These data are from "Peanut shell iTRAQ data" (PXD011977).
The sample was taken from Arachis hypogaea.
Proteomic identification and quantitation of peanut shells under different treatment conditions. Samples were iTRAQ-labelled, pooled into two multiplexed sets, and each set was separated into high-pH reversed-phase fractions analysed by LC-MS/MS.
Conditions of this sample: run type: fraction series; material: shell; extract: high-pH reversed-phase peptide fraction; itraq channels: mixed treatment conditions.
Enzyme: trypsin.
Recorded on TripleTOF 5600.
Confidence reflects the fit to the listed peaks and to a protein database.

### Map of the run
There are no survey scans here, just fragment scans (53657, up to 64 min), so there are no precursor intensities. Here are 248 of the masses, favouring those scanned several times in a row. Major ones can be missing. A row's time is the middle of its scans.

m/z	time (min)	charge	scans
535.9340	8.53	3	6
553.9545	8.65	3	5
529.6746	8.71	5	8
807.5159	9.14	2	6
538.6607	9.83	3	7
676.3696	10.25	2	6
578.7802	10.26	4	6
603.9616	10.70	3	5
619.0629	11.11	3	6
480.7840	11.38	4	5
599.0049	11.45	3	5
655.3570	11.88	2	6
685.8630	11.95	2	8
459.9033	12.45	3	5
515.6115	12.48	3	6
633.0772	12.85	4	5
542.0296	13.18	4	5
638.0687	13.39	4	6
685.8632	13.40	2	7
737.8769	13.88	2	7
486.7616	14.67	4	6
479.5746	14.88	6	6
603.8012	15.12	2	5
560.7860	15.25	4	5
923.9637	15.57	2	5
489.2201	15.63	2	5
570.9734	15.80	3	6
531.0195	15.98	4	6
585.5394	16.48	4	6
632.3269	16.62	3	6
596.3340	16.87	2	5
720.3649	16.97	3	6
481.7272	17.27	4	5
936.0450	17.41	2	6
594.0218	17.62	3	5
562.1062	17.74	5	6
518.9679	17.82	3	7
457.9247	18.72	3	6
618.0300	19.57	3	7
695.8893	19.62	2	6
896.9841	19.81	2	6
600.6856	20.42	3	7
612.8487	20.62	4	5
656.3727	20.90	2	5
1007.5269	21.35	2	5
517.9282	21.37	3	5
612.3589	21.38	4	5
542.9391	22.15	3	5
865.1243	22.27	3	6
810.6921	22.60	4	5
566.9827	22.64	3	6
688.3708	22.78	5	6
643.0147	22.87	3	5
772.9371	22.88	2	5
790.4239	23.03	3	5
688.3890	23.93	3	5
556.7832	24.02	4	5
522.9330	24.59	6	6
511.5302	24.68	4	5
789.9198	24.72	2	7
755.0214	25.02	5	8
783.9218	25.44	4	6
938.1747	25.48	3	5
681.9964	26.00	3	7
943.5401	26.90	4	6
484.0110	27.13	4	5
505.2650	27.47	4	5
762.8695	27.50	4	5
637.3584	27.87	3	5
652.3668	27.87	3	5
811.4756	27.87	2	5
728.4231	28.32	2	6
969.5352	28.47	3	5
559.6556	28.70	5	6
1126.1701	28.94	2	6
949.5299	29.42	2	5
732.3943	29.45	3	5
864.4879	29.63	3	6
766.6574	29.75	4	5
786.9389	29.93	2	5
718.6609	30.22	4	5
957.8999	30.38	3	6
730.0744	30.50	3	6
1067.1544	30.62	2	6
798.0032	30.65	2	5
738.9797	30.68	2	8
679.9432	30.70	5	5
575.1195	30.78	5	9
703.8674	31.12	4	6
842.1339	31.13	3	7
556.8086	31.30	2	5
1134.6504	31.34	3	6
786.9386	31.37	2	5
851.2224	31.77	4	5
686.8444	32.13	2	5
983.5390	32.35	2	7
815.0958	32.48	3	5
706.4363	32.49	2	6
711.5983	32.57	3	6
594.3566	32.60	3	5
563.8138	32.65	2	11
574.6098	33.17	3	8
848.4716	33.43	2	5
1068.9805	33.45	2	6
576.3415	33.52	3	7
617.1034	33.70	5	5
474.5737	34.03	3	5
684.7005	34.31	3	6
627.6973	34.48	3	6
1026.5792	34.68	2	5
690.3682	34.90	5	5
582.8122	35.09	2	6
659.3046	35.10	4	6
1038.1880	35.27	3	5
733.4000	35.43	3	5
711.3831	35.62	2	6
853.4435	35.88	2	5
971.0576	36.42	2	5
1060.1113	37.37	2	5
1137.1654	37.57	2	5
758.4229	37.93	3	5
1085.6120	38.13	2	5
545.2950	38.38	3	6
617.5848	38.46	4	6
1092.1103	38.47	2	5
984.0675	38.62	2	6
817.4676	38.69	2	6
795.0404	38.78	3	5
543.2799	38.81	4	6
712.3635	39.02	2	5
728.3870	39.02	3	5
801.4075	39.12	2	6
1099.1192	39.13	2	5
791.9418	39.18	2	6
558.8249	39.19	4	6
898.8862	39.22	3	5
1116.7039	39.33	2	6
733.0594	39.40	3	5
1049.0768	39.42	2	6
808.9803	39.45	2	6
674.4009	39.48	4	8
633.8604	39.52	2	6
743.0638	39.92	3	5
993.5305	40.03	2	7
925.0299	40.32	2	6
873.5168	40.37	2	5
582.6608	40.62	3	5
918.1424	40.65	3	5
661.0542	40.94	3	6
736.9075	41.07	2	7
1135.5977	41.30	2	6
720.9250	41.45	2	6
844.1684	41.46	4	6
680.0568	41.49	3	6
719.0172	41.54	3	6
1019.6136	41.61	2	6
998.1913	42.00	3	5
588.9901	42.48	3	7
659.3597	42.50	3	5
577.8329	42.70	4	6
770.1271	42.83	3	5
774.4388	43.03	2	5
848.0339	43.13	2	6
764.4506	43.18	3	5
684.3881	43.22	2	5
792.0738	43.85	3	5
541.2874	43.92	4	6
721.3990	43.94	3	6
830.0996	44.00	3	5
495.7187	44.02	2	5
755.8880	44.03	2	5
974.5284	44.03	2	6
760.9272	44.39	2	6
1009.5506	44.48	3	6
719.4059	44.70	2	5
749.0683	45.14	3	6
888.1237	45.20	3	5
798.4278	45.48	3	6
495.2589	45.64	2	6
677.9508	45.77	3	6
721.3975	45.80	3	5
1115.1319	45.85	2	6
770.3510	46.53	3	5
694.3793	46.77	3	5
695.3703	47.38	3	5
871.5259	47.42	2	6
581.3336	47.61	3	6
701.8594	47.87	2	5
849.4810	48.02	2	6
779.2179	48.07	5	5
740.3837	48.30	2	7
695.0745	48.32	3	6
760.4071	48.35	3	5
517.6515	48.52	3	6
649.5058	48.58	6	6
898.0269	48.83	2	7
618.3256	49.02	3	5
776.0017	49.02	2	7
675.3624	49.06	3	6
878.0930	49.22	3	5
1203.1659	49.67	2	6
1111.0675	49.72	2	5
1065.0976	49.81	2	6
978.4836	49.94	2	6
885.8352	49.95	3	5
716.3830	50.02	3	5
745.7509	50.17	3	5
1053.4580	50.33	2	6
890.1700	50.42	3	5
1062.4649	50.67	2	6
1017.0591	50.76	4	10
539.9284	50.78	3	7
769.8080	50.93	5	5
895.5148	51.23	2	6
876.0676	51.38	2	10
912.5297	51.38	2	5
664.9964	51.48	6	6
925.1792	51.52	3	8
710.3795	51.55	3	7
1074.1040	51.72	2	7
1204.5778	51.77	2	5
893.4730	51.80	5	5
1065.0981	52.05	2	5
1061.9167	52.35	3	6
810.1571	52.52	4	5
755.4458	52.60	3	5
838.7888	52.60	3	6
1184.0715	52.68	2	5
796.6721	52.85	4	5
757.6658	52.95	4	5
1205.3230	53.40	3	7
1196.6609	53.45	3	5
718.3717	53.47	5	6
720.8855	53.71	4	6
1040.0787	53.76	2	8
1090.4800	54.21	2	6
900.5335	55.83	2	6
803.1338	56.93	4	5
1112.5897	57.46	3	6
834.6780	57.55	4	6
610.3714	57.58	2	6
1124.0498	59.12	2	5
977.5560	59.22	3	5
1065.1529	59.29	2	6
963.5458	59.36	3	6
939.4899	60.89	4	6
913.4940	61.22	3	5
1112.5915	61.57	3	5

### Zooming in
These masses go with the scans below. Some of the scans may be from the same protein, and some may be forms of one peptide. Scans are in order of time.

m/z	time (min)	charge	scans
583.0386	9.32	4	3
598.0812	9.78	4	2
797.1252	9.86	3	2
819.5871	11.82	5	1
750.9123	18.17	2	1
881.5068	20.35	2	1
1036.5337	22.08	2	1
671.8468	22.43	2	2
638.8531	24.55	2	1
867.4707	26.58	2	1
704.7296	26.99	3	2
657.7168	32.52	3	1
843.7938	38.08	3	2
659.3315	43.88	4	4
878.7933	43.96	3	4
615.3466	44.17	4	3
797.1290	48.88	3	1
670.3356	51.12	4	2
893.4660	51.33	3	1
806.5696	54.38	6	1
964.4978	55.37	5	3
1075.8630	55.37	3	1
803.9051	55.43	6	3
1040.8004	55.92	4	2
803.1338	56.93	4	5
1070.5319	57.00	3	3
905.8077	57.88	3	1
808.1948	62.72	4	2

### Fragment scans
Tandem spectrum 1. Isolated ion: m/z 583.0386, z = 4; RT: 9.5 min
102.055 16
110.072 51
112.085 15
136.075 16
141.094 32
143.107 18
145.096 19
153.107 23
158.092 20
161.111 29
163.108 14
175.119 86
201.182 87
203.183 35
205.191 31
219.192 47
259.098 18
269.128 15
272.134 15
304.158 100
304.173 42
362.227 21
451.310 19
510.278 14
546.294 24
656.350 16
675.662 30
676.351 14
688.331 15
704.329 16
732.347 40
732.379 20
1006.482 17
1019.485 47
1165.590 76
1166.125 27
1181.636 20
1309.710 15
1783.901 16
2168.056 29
Fragment annotation: Imm-E (102.055), Imm-R-NH3 (112.085), y1-NH3 (158.092), y1 (175.119), y2 (304.158), b1 (362.227), y4 (546.294), y6 (732.347), y8 (1019.485), b5 (1181.636), b10 (1783.901)
Candidate sequences:
1) (+304.21)-GK(+304.21)EEEEMRGEIEER | 90%

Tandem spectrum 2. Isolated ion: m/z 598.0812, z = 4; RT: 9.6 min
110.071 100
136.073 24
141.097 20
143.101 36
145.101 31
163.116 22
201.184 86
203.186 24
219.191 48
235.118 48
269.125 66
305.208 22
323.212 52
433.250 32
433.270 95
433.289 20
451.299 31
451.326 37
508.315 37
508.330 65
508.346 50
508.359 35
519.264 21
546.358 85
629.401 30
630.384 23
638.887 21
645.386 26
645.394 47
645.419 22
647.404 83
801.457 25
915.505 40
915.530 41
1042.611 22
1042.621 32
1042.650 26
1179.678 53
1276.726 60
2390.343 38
Fragment annotation: Imm-H (110.071), PH internal (235.118), PGN internal (269.125), b1 (433.270), y1 (451.326), y2 (508.346), PHGGGL internal (519.264), b2 (546.358), b3-H2O (629.401), b3-NH3 (630.384), y10++ (638.887), y3 (645.394), b3 (647.404), b6 (915.530), y8 (1042.621), y9 (1179.678), y10 (1276.726)
Candidate sequences:
1) (+304.21)-QLTPGNPTPHGGGLIHGK(+304.21) | 99%

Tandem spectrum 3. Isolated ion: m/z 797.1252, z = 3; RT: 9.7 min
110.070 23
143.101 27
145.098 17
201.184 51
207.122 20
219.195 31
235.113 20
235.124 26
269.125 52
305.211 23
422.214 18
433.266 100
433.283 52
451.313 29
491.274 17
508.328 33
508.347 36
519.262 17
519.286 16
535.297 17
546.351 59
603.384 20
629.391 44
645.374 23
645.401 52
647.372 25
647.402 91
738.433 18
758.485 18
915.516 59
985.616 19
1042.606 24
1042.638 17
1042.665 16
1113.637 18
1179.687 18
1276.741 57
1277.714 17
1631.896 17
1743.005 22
The same neutral mass as scan 2, in a different charge state and at about the same time. Shared peaks include scan 2's b2, b3, b6, y2, y3, y8, y9 and y10.
Fragment annotation: Imm-H (110.070), PGN internal (269.125), cleaved tag (305.211), b1 (433.266), y1 (451.313), y2 (508.347), b2 (546.351), b3-H2O (629.391), y3 (645.401), b3 (647.402), y4 (758.485), b6 (915.516), y7 (985.616), y8 (1042.638), b8 (1113.637), y9 (1179.687), y10 (1276.741), b14 (1631.896)
Candidate sequences:
1) (+304.21)-QLTPGNPTPHGGGLIHGK(+304.21) | 99%

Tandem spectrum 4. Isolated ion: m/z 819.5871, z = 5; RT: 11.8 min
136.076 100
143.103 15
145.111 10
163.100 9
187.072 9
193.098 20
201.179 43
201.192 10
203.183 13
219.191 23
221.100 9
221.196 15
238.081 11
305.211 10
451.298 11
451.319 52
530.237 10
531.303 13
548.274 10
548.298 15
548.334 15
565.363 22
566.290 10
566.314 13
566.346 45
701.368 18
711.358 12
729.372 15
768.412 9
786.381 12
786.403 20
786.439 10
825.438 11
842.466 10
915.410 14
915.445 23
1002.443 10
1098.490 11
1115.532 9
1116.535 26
Fragment annotation: Imm-Y (136.076), GE internal (187.072), cleaved tag (305.211), y1 (451.319), b3-H2O (548.298), y2-NH3 (548.334), y2 (565.363), b3 (566.314), b4-H2O (711.358), b4 (729.372), y4-NH3 (768.412), b5 (786.403), y5-NH3 (825.438), y5 (842.466), b6 (915.445), b9-H2O (1098.490)
Candidate sequences:
1) (+304.21)-SSSYGESGGYGDQGGYDK(+304.21)PSGGGGYGESGGYNK(+304.21) | 60%

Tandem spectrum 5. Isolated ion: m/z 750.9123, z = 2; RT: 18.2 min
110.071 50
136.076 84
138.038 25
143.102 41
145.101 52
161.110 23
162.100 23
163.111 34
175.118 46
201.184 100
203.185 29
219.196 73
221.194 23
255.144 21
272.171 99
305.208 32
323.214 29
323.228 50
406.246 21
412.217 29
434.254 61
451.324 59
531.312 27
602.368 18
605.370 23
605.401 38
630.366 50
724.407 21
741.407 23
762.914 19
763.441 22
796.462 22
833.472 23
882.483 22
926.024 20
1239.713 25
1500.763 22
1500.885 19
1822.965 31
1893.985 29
Fragment annotation: none made
Candidate sequences: no confident match

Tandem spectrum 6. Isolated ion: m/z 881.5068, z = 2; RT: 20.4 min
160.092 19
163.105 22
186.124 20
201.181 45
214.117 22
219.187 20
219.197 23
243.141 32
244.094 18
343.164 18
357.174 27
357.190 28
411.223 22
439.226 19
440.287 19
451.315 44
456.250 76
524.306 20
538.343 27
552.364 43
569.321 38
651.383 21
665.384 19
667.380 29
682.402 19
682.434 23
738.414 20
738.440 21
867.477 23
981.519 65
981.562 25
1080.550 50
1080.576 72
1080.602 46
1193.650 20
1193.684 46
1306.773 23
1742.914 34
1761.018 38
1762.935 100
Fragment annotation: NV-CO internal (186.124), NV internal (214.117), b3 (357.174), b4-NH3 (439.226), NVLI internal (440.287), y1 (451.315), b4 (456.250), y2 (552.364), b5 (569.321), b6-NH3 (665.384), y3 (667.380), b6 (682.402), y4 (738.440), y5 (867.477), y6 (981.519), y7 (1080.576), y8 (1193.684), y9 (1306.773)
Candidate sequences:
1) LENVLIVNEADTK(+304.21) | 99%

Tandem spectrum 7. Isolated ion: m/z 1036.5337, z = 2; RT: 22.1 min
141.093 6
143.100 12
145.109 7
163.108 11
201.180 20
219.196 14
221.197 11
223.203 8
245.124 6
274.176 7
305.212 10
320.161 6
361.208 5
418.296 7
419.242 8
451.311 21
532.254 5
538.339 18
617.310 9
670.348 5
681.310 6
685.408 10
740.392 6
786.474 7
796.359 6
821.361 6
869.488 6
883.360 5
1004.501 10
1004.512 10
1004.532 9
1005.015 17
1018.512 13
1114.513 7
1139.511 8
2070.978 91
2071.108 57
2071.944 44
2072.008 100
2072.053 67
Fragment annotation: b1 (419.242), y1 (451.311), y2 (538.339), b3-CH4SO (617.310), b3 (681.310), y3 (685.408), y4 (786.474), precursor-CH4SO++ (1004.501)
Candidate sequences:
1) (+304.21)-NM(+15.99)DDDEVFTFSK(+304.21) | 90%

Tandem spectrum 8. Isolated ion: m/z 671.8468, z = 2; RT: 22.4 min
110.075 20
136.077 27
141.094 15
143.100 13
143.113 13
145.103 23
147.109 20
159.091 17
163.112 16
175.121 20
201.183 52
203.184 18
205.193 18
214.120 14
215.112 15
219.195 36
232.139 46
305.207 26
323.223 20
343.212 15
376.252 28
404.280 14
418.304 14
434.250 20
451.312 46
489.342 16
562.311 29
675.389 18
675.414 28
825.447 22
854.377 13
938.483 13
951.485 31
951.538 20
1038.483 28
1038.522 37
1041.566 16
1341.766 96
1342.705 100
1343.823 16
Fragment annotation: Imm-Y (136.077), Imm-W (159.091), y1 (175.121), y2-NH3 (215.112), y2 (232.139), b1 (376.252), b2 (489.342), y7 (854.377), precursor (1342.705)
Candidate sequences:
1) (+304.21)-AISAWYDGR | 99%

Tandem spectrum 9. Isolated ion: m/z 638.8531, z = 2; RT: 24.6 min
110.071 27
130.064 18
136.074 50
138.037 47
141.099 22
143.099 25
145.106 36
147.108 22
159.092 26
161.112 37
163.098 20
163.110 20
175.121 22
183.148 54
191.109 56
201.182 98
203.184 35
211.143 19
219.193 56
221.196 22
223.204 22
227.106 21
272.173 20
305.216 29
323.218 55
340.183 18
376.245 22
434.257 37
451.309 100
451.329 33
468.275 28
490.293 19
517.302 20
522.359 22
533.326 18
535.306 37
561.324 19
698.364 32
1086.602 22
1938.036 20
Fragment annotation: none made
Candidate sequences: unassigned

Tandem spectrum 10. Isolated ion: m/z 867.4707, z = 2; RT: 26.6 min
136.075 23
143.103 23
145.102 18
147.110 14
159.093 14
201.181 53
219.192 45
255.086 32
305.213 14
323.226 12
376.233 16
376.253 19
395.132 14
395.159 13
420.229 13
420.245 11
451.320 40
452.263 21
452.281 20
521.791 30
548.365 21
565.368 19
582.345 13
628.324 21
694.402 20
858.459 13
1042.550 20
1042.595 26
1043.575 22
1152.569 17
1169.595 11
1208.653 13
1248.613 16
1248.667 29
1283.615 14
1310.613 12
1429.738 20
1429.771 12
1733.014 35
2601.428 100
Fragment annotation: cleaved tag (305.213), y1 (451.320), b1 (452.281), b2 (565.368), b3 (694.402), precursor-H2O++ (858.459), b7 (1152.569), b8 (1283.615)
Candidate sequences:
1) (+304.21)-FLEEDVDMK(+304.21) | 99%

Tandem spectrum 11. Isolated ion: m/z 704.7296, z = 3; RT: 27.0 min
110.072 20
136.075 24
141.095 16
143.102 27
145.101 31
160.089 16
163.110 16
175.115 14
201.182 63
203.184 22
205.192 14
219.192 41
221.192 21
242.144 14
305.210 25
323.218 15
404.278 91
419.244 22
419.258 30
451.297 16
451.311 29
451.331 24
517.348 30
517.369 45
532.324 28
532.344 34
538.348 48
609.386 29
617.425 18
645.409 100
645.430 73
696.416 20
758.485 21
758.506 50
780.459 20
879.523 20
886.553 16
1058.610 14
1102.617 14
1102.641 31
Fragment annotation: cleaved tag (305.210), b1 (404.278), y1 (451.311), b2 (517.369), y2 (538.348), y3 (609.386), a3 (617.425), b3 (645.430), b4 (758.506), y5 (780.459), y6 (879.523), b5 (886.553), b7 (1102.641)
Candidate sequences:
1) (+304.21)-VIQLQSEMVGNASK(+304.21) | 99%

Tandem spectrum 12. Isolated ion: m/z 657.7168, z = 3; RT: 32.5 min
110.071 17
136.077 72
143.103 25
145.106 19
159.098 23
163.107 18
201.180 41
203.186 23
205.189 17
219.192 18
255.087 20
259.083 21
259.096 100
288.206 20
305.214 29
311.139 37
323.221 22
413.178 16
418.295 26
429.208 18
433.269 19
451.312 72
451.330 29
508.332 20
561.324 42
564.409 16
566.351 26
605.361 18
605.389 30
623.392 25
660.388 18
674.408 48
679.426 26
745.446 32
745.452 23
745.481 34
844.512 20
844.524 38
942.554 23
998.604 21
Fragment annotation: Imm-Y (136.077), cleaved tag (305.214), b1 (433.269), y1 (451.312), b2 (561.324), y2 (566.351), y8-NH3++ (605.361), b3 (674.408), y3 (679.426), b4 (745.452), b5 (844.524), b7-H2O (998.604)
Candidate sequences:
1) (+304.21)-QQIAVATYLIDK(+304.21) | 99%

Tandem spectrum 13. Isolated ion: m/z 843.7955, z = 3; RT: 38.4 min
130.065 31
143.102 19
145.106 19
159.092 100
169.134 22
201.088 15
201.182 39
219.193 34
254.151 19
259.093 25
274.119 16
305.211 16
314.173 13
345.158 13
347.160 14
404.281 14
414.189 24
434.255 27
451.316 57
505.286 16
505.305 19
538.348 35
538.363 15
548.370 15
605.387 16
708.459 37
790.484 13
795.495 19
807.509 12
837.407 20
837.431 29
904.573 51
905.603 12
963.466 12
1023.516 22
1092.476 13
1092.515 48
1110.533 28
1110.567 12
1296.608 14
Fragment annotation: Imm-W (159.092), WS internal (274.119), cleaved tag (305.211), b1 (434.255), y1 (451.316), b2 (505.286), y2 (538.348), y4 (708.459), y5-NH3 (790.484), y5 (807.509), b6 (837.431), y6 (904.573), b7 (1023.516), b8-H2O (1092.515), b8 (1110.533), b9 (1296.608)
Candidate sequences:
1) (+304.21)-EASTSGWSWISEPVGISK(+304.21) | 99%

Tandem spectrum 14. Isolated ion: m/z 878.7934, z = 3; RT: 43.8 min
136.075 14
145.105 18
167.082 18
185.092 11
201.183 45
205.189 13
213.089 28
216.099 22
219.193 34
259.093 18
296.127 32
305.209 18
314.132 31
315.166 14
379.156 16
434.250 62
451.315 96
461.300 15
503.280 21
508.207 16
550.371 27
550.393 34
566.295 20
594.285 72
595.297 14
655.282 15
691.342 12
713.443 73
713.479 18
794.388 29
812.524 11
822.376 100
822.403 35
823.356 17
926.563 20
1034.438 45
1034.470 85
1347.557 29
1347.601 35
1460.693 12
Fragment annotation: Imm-Y (136.075), PS-H2O internal (167.082), PS internal (185.092), PD internal (213.089), TN internal (216.099), TNV internal (315.166), b1 (434.250), y1 (451.315), y2 (550.393), a2 (566.295), b2 (594.285), b3 (691.342), y3 (713.443), a4 (794.388), y4 (812.524), b4 (822.376), y5 (926.563), b6 (1034.470), b9 (1347.601), b10 (1460.693)
Candidate sequences:
1) (+304.21)-EC(+57.02)PMPDPSELFTNVYVK(+304.21) | 99%

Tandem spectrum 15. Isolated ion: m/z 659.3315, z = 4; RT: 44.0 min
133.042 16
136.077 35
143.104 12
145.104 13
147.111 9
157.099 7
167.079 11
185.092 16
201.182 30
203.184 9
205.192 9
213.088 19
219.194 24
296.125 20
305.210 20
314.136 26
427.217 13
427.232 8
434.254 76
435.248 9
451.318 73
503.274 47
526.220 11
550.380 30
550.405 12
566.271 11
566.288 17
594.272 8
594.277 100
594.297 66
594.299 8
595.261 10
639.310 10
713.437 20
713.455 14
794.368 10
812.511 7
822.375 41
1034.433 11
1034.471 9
Same neutral mass as scan 14, in a different charge state and at about the same time. The peaks in common include scan 14's b1, b2, b4, b6, y1, y2, y3 and y4.
Fragment annotation: Imm-C(cam) (133.042), Imm-Y (136.077), PS-H2O internal (167.079), PS internal (185.092), PD internal (213.088), PSE-H2O internal (296.125), cleaved tag (305.210), PSE internal (314.136), PSEL internal (427.217), b1 (434.254), y1 (451.318), y2 (550.380), a2 (566.288), b2 (594.277), y3 (713.455), y4 (812.511), b4 (822.375), b6 (1034.471)
Candidate sequences:
1) (+304.21)-EC(+57.02)PMPDPSELFTNVYVK(+304.21) | 99%

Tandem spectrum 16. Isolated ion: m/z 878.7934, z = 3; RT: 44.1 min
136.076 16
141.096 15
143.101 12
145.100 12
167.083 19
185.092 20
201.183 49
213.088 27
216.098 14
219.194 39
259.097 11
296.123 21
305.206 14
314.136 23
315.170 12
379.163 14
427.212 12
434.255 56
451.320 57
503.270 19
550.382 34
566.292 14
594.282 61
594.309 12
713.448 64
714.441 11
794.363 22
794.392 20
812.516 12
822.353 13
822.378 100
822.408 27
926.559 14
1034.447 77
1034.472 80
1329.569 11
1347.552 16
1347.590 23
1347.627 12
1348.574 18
The same precursor as scan 14 and at about the same time. The peaks in common include that scan's b4, b6, b9, y1, y2, y3, y4 and y5.
Fragment annotation: Imm-Y (136.076), PS-H2O internal (167.083), PS internal (185.092), PD internal (213.088), TN internal (216.098), PSE-H2O internal (296.123), PSE internal (314.136), b1 (434.255), y1 (451.320), y2 (550.382), a2 (566.292), b2 (594.282), y3 (713.448), y4 (812.516), b4 (822.378), y5 (926.559), b6 (1034.447), b9-H2O (1329.569), b9 (1347.590)
Candidate sequences:
1) (+304.21)-EC(+57.02)PMPDPSELFTNVYVK(+304.21) | 99%

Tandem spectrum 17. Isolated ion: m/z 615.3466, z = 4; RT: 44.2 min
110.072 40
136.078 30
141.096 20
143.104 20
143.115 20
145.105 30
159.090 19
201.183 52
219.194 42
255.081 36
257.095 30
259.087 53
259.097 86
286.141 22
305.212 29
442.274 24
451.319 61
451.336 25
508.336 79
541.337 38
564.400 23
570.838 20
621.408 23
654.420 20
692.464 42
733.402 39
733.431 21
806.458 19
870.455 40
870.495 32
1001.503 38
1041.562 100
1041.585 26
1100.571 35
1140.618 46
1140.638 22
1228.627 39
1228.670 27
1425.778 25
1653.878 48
Fragment annotation: Imm-H (110.072), IDG internal (286.141), cleaved tag (305.212), b1 (442.274), y1 (451.319), y2 (508.336), b2 (541.337), b3 (654.420), y4 (692.464), b7 (1041.562), b8 (1140.638), b11 (1425.778), b13 (1653.878)
Candidate sequences:
1) (+304.21)-HVLGTNDVIDGLDIALGK(+304.21) | 99%

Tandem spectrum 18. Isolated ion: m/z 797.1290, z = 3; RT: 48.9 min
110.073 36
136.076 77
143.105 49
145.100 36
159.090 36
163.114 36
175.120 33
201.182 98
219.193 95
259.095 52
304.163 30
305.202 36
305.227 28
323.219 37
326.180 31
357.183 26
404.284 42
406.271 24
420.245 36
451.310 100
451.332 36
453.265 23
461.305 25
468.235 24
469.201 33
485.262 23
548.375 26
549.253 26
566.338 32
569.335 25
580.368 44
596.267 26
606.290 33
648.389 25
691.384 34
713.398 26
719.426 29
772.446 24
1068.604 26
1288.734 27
Fragment annotation: none made
Candidate sequences: unknown

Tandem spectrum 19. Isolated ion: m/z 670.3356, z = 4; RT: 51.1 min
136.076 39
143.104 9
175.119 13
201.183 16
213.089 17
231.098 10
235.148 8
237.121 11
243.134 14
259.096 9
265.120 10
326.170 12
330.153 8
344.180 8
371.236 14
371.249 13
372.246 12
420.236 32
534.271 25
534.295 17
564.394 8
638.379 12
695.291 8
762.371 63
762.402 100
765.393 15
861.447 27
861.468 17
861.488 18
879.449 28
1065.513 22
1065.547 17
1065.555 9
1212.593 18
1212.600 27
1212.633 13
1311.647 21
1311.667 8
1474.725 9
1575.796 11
Fragment annotation: Imm-Y (136.076), y1 (175.119), ET-H2O internal (213.089), ET internal (231.098), IE internal (243.134), TY internal (265.120), EPV internal (326.170), IET internal (344.180), y3 (371.236), b1 (420.236), b5 (762.402), y6 (765.393), y7-H2O (861.447), b6 (861.468), y7 (879.449), y8 (1065.513), y9 (1212.593), y10 (1311.667), y11 (1474.725), y12 (1575.796)
Candidate sequences:
1) (+304.21)-DGGLDVIETYVFWNQHEPVR | 99%

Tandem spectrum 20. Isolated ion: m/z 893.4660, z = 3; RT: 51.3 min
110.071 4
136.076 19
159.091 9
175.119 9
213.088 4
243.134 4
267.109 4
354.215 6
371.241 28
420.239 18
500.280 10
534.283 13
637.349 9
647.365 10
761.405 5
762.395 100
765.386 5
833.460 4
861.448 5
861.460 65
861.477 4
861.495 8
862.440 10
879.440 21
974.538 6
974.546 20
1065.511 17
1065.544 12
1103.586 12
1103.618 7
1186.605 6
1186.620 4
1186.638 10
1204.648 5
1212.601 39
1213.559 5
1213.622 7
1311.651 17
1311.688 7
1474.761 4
Same neutral mass as scan 19, in a different charge state and at about the same time. Shared peaks include scan 19's b6, y1, y3, y6, y7, y8, y9 and y10.
Fragment annotation: Imm-H (110.071), Imm-Y (136.076), Imm-W (159.091), y1 (175.119), IE internal (243.134), HE internal (267.109), y3-NH3 (354.215), y3 (371.241), b1 (420.239), y4 (500.280), b3 (534.283), y5 (637.349), b4 (647.365), b5 (762.395), y6 (765.386), a6 (833.460), y7-H2O (861.448), b6 (861.460), y7 (879.440), b7 (974.546), y8 (1065.511), b8 (1103.586), b9-H2O (1186.620), b9 (1204.648), y9 (1212.601), y10 (1311.651)
Candidate sequences:
1) (+304.21)-DGGLDVIETYVFWNQHEPVR | 99%

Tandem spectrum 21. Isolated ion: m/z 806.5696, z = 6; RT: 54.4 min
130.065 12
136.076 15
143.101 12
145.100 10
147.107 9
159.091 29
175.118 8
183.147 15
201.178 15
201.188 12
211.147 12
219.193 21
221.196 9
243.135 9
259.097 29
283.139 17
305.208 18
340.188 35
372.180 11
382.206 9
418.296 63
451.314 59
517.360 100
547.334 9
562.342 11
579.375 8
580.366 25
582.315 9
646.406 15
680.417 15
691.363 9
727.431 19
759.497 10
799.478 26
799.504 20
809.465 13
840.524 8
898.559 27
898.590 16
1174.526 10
Fragment annotation: Imm-Y (136.076), Imm-W (159.091), LE internal (243.135), PQG internal (283.139), cleaved tag (305.208), PLE internal (340.188), VPQG internal (382.206), b1 (418.296), y1 (451.314), b2 (517.360), y2-NH3 (562.342), y2 (579.375), y3 (680.417), b5 (799.504), y4 (809.465), b6 (898.559)
Candidate sequences:
1) (+304.21)-IVPQGVPLEIEFSDENPLEC(+57.02)ASSSQWM(+15.99)VYGDNIETQK(+304.21) | 60%

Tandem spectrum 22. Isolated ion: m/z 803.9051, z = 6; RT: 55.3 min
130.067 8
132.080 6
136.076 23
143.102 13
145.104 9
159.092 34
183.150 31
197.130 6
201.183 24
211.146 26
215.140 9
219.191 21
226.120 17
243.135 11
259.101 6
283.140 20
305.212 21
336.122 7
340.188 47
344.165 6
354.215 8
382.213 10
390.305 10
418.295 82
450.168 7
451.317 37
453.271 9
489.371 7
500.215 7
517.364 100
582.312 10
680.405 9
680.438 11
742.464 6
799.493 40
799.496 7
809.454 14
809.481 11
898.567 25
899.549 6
Fragment annotation: Imm-Y (136.076), Imm-W (159.092), PL-CO internal (183.150), PL internal (211.146), LE-CO internal (215.140), PQ internal (226.120), LE internal (243.135), PQG internal (283.140), cleaved tag (305.212), PLE internal (340.188), a1 (390.305), b1 (418.295), y1 (451.317), y5-NH3++ (453.271), a2 (489.371), PLEC(+57.02) internal (500.215), b2 (517.364), PLEIE internal (582.312), b5 (799.496), y4 (809.454), b6 (898.567)
Candidate sequences:
1) (+304.21)-IVPQGVPLEIEFSDENPLEC(+57.02)ASSSQWMVYGDNIETQK(+304.21) | 60%

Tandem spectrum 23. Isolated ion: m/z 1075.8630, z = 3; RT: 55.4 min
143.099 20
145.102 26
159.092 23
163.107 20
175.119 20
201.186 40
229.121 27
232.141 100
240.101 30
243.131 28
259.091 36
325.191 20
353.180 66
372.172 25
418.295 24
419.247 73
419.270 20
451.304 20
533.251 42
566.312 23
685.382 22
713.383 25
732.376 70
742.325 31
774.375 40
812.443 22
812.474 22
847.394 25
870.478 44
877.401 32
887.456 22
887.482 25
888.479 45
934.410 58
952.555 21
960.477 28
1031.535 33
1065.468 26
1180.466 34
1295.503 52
Fragment annotation: y1 (175.119), y2 (232.141), b4 (713.383), y7 (732.376), b5 (812.474), y8 (847.394), y9 (960.477)
Candidate sequences:
1) (+304.21)-GFGFVTM(+15.99)SSETDMNDAIAALDGQSLDGR | 70%
2) (+304.21)-GFGFVTMSSETDM(+15.99)NDAIAALDGQSLDGR | 20%

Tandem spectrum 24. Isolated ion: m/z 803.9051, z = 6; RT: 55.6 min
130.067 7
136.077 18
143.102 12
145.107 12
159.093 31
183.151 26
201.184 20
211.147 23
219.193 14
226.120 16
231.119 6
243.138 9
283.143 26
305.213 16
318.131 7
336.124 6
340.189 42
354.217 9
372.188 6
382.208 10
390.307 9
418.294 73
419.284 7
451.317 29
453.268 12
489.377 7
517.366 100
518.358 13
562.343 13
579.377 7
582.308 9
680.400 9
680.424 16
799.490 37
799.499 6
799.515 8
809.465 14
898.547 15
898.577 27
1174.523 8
Fragment annotation: Imm-Y (136.077), Imm-W (159.093), PQ internal (226.120), cleaved tag (305.213), PLE internal (340.189), VPQG internal (382.208), b1 (418.294), y1 (451.317), y5-NH3++ (453.268), b2 (517.366), y2 (579.377), y3 (680.424), b5 (799.499), y4 (809.465)
Candidate sequences:
1) (+304.21)-IVPQGVPLEIEFSDENPLEC(+57.02)ASSSQWMVYGDNIETQK(+304.21) | 60%

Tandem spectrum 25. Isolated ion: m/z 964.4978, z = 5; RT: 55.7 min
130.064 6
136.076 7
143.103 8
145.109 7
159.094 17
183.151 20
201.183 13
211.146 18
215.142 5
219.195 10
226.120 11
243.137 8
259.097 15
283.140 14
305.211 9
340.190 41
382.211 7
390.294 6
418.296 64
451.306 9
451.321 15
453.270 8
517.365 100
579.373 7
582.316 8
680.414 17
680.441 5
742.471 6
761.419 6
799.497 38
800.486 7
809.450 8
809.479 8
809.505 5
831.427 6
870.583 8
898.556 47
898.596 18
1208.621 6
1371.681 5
Fragment annotation: Imm-Y (136.076), Imm-W (159.094), PQG internal (283.140), cleaved tag (305.211), a1 (390.294), b1 (418.296), y1 (451.321), y5-NH3++ (453.270), b2 (517.365), y2 (579.373), y3 (680.414), b4 (742.471), b5 (799.497), y4 (809.479), b6 (898.556), y8 (1208.621), y9 (1371.681)
Candidate sequences:
1) (+304.21)-IVPQGVPLEIEFSDENPLEC(+57.02)ASSSQWMVYGDNIETQK(+304.21) | 90%

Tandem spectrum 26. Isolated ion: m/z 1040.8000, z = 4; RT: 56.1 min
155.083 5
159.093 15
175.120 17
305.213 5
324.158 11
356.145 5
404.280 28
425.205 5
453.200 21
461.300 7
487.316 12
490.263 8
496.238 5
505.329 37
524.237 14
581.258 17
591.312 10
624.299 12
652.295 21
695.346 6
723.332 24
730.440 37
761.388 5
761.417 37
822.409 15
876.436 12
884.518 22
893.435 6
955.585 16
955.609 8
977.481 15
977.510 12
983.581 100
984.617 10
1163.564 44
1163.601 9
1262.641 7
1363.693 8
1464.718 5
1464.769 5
Fragment annotation: y1 (175.120), cleaved tag (305.213)
Candidate sequences:
1) (+304.21)-MC(+57.02)SASVARPTANAATRPASVATRPANVVTRPTTVAM(+15.99)R | 25%
2) (+304.21)-LFVGNLPFDVDSQRLAMLFEQAGTVEIAEVIYN(+0.98)R | 15%
3) (+304.21)-LFVGNLPFDVDSQRLAMLFEQAGTVEIAEVIYNR at M+1 | 10%

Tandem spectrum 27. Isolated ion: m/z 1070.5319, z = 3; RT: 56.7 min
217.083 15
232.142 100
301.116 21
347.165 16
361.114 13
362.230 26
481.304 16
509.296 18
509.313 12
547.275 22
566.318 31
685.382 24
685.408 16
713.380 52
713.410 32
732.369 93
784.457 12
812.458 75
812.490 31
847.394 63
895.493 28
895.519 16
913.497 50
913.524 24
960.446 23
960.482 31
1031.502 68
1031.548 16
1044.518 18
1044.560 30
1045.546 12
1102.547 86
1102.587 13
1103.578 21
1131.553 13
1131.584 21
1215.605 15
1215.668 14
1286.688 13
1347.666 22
Fragment annotation: SE internal (217.083), y2 (232.142), NDA internal (301.116), y3 (347.165), DMN internal (361.114), b1 (362.230), a2 (481.304), b2 (509.296), y5 (547.275), b3 (566.318), b4 (713.380), y7 (732.369), b5 (812.458), y8 (847.394), b6-H2O (895.493), b6 (913.497), y9 (960.482), y10 (1031.502), b7 (1044.560), y11 (1102.547), a8 (1103.578), b8 (1131.584), y13 (1286.688), b10 (1347.666)
Candidate sequences:
1) (+304.21)-GFGFVTMSSETDMNDAIAALDGQSLDGR | 99%

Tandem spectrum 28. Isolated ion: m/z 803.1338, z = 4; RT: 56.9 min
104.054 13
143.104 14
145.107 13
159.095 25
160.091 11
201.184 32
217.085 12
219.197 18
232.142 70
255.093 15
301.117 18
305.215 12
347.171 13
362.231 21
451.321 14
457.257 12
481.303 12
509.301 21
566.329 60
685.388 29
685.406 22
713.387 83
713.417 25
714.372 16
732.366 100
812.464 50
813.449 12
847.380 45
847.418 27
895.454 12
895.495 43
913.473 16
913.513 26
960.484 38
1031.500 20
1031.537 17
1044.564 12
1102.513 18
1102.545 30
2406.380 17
The same neutral mass as scan 27, in a different charge state and at about the same time. Shared peaks include that scan's b7, y2, y3, y7, y8, y9, y10 and y11.
Fragment annotation: Imm-M (104.054), SE internal (217.085), y2 (232.142), NDA internal (301.117), cleaved tag (305.215), y3 (347.171), b1 (362.231), a2 (481.303), b2 (509.301), b3 (566.329), b4 (713.387), y7 (732.366), b5 (812.464), y8 (847.380), b6-H2O (895.495), b6 (913.513), y9 (960.484), y10 (1031.500), b7 (1044.564), y11 (1102.545)
Candidate sequences:
1) (+304.21)-GFGFVTMSSETDMNDAIAALDGQSLDGR | 99%

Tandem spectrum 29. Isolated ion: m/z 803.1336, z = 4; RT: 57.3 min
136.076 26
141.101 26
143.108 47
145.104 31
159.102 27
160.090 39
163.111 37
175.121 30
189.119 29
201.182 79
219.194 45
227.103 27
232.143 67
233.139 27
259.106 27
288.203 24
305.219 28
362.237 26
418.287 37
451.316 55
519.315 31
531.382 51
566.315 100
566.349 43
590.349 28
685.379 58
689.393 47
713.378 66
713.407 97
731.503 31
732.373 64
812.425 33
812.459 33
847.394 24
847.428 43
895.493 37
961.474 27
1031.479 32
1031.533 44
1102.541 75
The same precursor as scan 28 and at about the same time. Recurring here: scan 28's b1, b3, b5, y2, y7, y8 and y11.
Fragment annotation: y1 (175.121), y2 (232.143), b1 (362.237), b3 (566.315), b4 (713.407), y7 (732.373), b5 (812.459), y8 (847.394), b6-H2O (895.493), y20-NH3++ (1031.479), y10 (1031.533), y11 (1102.541)
Candidate sequences:
1) (+304.21)-GFGFVTMSSETDMNDAIAALDGQSLDGR | 90%

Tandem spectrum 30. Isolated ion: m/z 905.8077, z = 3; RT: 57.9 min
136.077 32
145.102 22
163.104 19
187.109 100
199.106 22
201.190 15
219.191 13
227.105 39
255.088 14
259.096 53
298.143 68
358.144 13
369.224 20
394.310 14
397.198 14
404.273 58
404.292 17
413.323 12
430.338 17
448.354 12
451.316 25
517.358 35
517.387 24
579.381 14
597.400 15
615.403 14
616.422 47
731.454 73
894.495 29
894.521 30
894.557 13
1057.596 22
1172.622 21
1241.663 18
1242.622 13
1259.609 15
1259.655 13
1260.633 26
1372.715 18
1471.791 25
Fragment annotation: Imm-Y (136.077), y2 (187.109), MPE internal (358.144), b1 (404.273), b2 (517.358), b3 (616.422), b4 (731.454), b5 (894.521), b6 (1057.596), b7 (1172.622), b8 (1259.655), b9 (1372.715), b10 (1471.791)
Candidate sequences:
1) (+304.21)-VLVDYYDSLVLSGNGTMPEAVPA at M+1 | 50%
2) (+304.21)-VLVDYYDSLVLSGN(+0.98)GTMPEAVPA | 50%

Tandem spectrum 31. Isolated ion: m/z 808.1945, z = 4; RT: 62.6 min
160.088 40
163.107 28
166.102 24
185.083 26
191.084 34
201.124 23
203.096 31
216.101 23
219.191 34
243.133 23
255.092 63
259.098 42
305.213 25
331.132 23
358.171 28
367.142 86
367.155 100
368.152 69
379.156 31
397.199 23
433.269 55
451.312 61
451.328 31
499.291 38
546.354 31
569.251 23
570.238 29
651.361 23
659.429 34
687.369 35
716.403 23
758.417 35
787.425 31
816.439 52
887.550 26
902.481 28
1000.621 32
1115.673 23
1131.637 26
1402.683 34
Fragment annotation: cleaved tag (305.213), b1 (433.269), b2 (546.354), b3 (659.429), y6 (716.403), y7 (787.425), b5 (887.550), b6 (1000.621), b7 (1115.673), y13 (1402.683)
Candidate sequences:
1) (+304.21)-QILLDIDSQIIGTLSGDELNAEIAEVR | 90%

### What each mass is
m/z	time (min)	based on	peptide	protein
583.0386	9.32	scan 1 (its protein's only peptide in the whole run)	(+304.21)-GK(+304.21)EEEEMRGEIEER	Histone-binding protein RBBP4-like N-terminal domain-containing protein (A0A445DM15) (rests on one peptide)
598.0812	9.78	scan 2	(+304.21)-QLTPGNPTPHGGGLIHGK(+304.21)	Uncharacterized protein (A0A444YYC7)
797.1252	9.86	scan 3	(+304.21)-QLTPGNPTPHGGGLIHGK(+304.21)	Uncharacterized protein (A0A444YYC7)
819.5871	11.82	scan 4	(+304.21)-SSSYGESGGYGDQGGYDK(+304.21)PSGGGGYGESGGYNK(+304.21) (uncertain)	Abscisic stress-ripening protein (A0A444XUG3), if the peptide is right
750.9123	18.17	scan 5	not assigned	-
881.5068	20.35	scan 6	LENVLIVNEADTK(+304.21)	Xaa-Pro aminopeptidase P (A0A444Z9S5)
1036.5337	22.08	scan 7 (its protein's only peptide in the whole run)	(+304.21)-NM(+15.99)DDDEVFTFSK(+304.21)	pyridoxal 5'-phosphate synthase (glutamine hydrolyzing) (A0A444WX78) (rests on one peptide)
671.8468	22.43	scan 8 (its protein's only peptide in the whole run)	(+304.21)-AISAWYDGR	starch synthase (A0A445DJP3) (rests on one peptide)
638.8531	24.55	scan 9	not assigned	-
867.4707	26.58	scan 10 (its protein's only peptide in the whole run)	(+304.21)-FLEEDVDMK(+304.21)	Cytochrome P450 98A2 (A0A444YQB3) (rests on one peptide)
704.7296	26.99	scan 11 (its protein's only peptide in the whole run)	(+304.21)-VIQLQSEMVGNASK(+304.21)	THAP4-like heme-binding domain-containing protein (A0A444Y1S6) (rests on one peptide)
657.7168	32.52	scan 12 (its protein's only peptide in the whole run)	(+304.21)-QQIAVATYLIDK(+304.21)	DNA topoisomerase I (A0A445A7E6) (rests on one peptide)
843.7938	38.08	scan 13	(+304.21)-EASTSGWSWISEPVGISK(+304.21)	Beta-galactosidase (A0A445BVV8)
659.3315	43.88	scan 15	(+304.21)-EC(+57.02)PMPDPSELFTNVYVK(+304.21)	Pyruvate dehydrogenase E1 component subunit alpha (A0A444Z6A6)
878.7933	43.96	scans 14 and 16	(+304.21)-EC(+57.02)PMPDPSELFTNVYVK(+304.21)	Pyruvate dehydrogenase E1 component subunit alpha (A0A444Z6A6)
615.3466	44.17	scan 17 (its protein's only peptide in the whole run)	(+304.21)-HVLGTNDVIDGLDIALGK(+304.21)	ER membrane protein complex subunit 1 (A0A445B4I2) (rests on one peptide)
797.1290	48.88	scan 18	not assigned	-
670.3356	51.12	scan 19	(+304.21)-DGGLDVIETYVFWNQHEPVR	Beta-galactosidase (A0A445BVV8)
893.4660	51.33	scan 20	(+304.21)-DGGLDVIETYVFWNQHEPVR	Beta-galactosidase (A0A445BVV8)
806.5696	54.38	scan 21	(+304.21)-IVPQGVPLEIEFSDENPLEC(+57.02)ASSSQWM(+15.99)VYGDNIETQK(+304.21) (uncertain)	Uncharacterized protein (A0A444YYC7), if the peptide is right
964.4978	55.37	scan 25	(+304.21)-IVPQGVPLEIEFSDENPLEC(+57.02)ASSSQWMVYGDNIETQK(+304.21)	Uncharacterized protein (A0A444YYC7)
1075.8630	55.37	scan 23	(+304.21)-GFGFVTM(+15.99)SSETDMNDAIAALDGQSLDGR (site uncertain)	RRM domain-containing protein (A0A445AT93)
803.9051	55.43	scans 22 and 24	(+304.21)-IVPQGVPLEIEFSDENPLEC(+57.02)ASSSQWMVYGDNIETQK(+304.21) (uncertain)	Uncharacterized protein (A0A444YYC7), if the peptide is right
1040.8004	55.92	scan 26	(+304.21)-MC(+57.02)SASVARPTANAATRPASVATRPANVVTRPTTVAM(+15.99)R (only a guess)	-
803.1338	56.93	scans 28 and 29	(+304.21)-GFGFVTMSSETDMNDAIAALDGQSLDGR	RRM domain-containing protein (A0A445AT93)
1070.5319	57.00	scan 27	(+304.21)-GFGFVTMSSETDMNDAIAALDGQSLDGR	RRM domain-containing protein (A0A445AT93)
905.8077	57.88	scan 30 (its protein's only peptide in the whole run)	(+304.21)-VLVDYYDSLVLSGNGTMPEAVPA at M+1 (uncertain)	sulfate adenylyltransferase (A0A445BFS0) (rests on one peptide)
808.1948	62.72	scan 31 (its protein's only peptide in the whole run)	(+304.21)-QILLDIDSQIIGTLSGDELNAEIAEVR	Ankyrin repeat plant-like protein (A0A444XU35) (rests on one peptide)

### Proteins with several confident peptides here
- Scans 2, 3 and 25: 2 peptides of Uncharacterized protein (Ahy_B05g074259, A0A444YYC7). These scans cover residues 50-67 and 103-139 of its 231 residues. Scans 21, 22 and 24 may belong here too.
- Scans 13, 19 and 20: 2 peptides of Beta-galactosidase (Ahy_A08g039298, A0A445BVV8). These scans cover residues 84-103 and 454-471 of its 865 residues.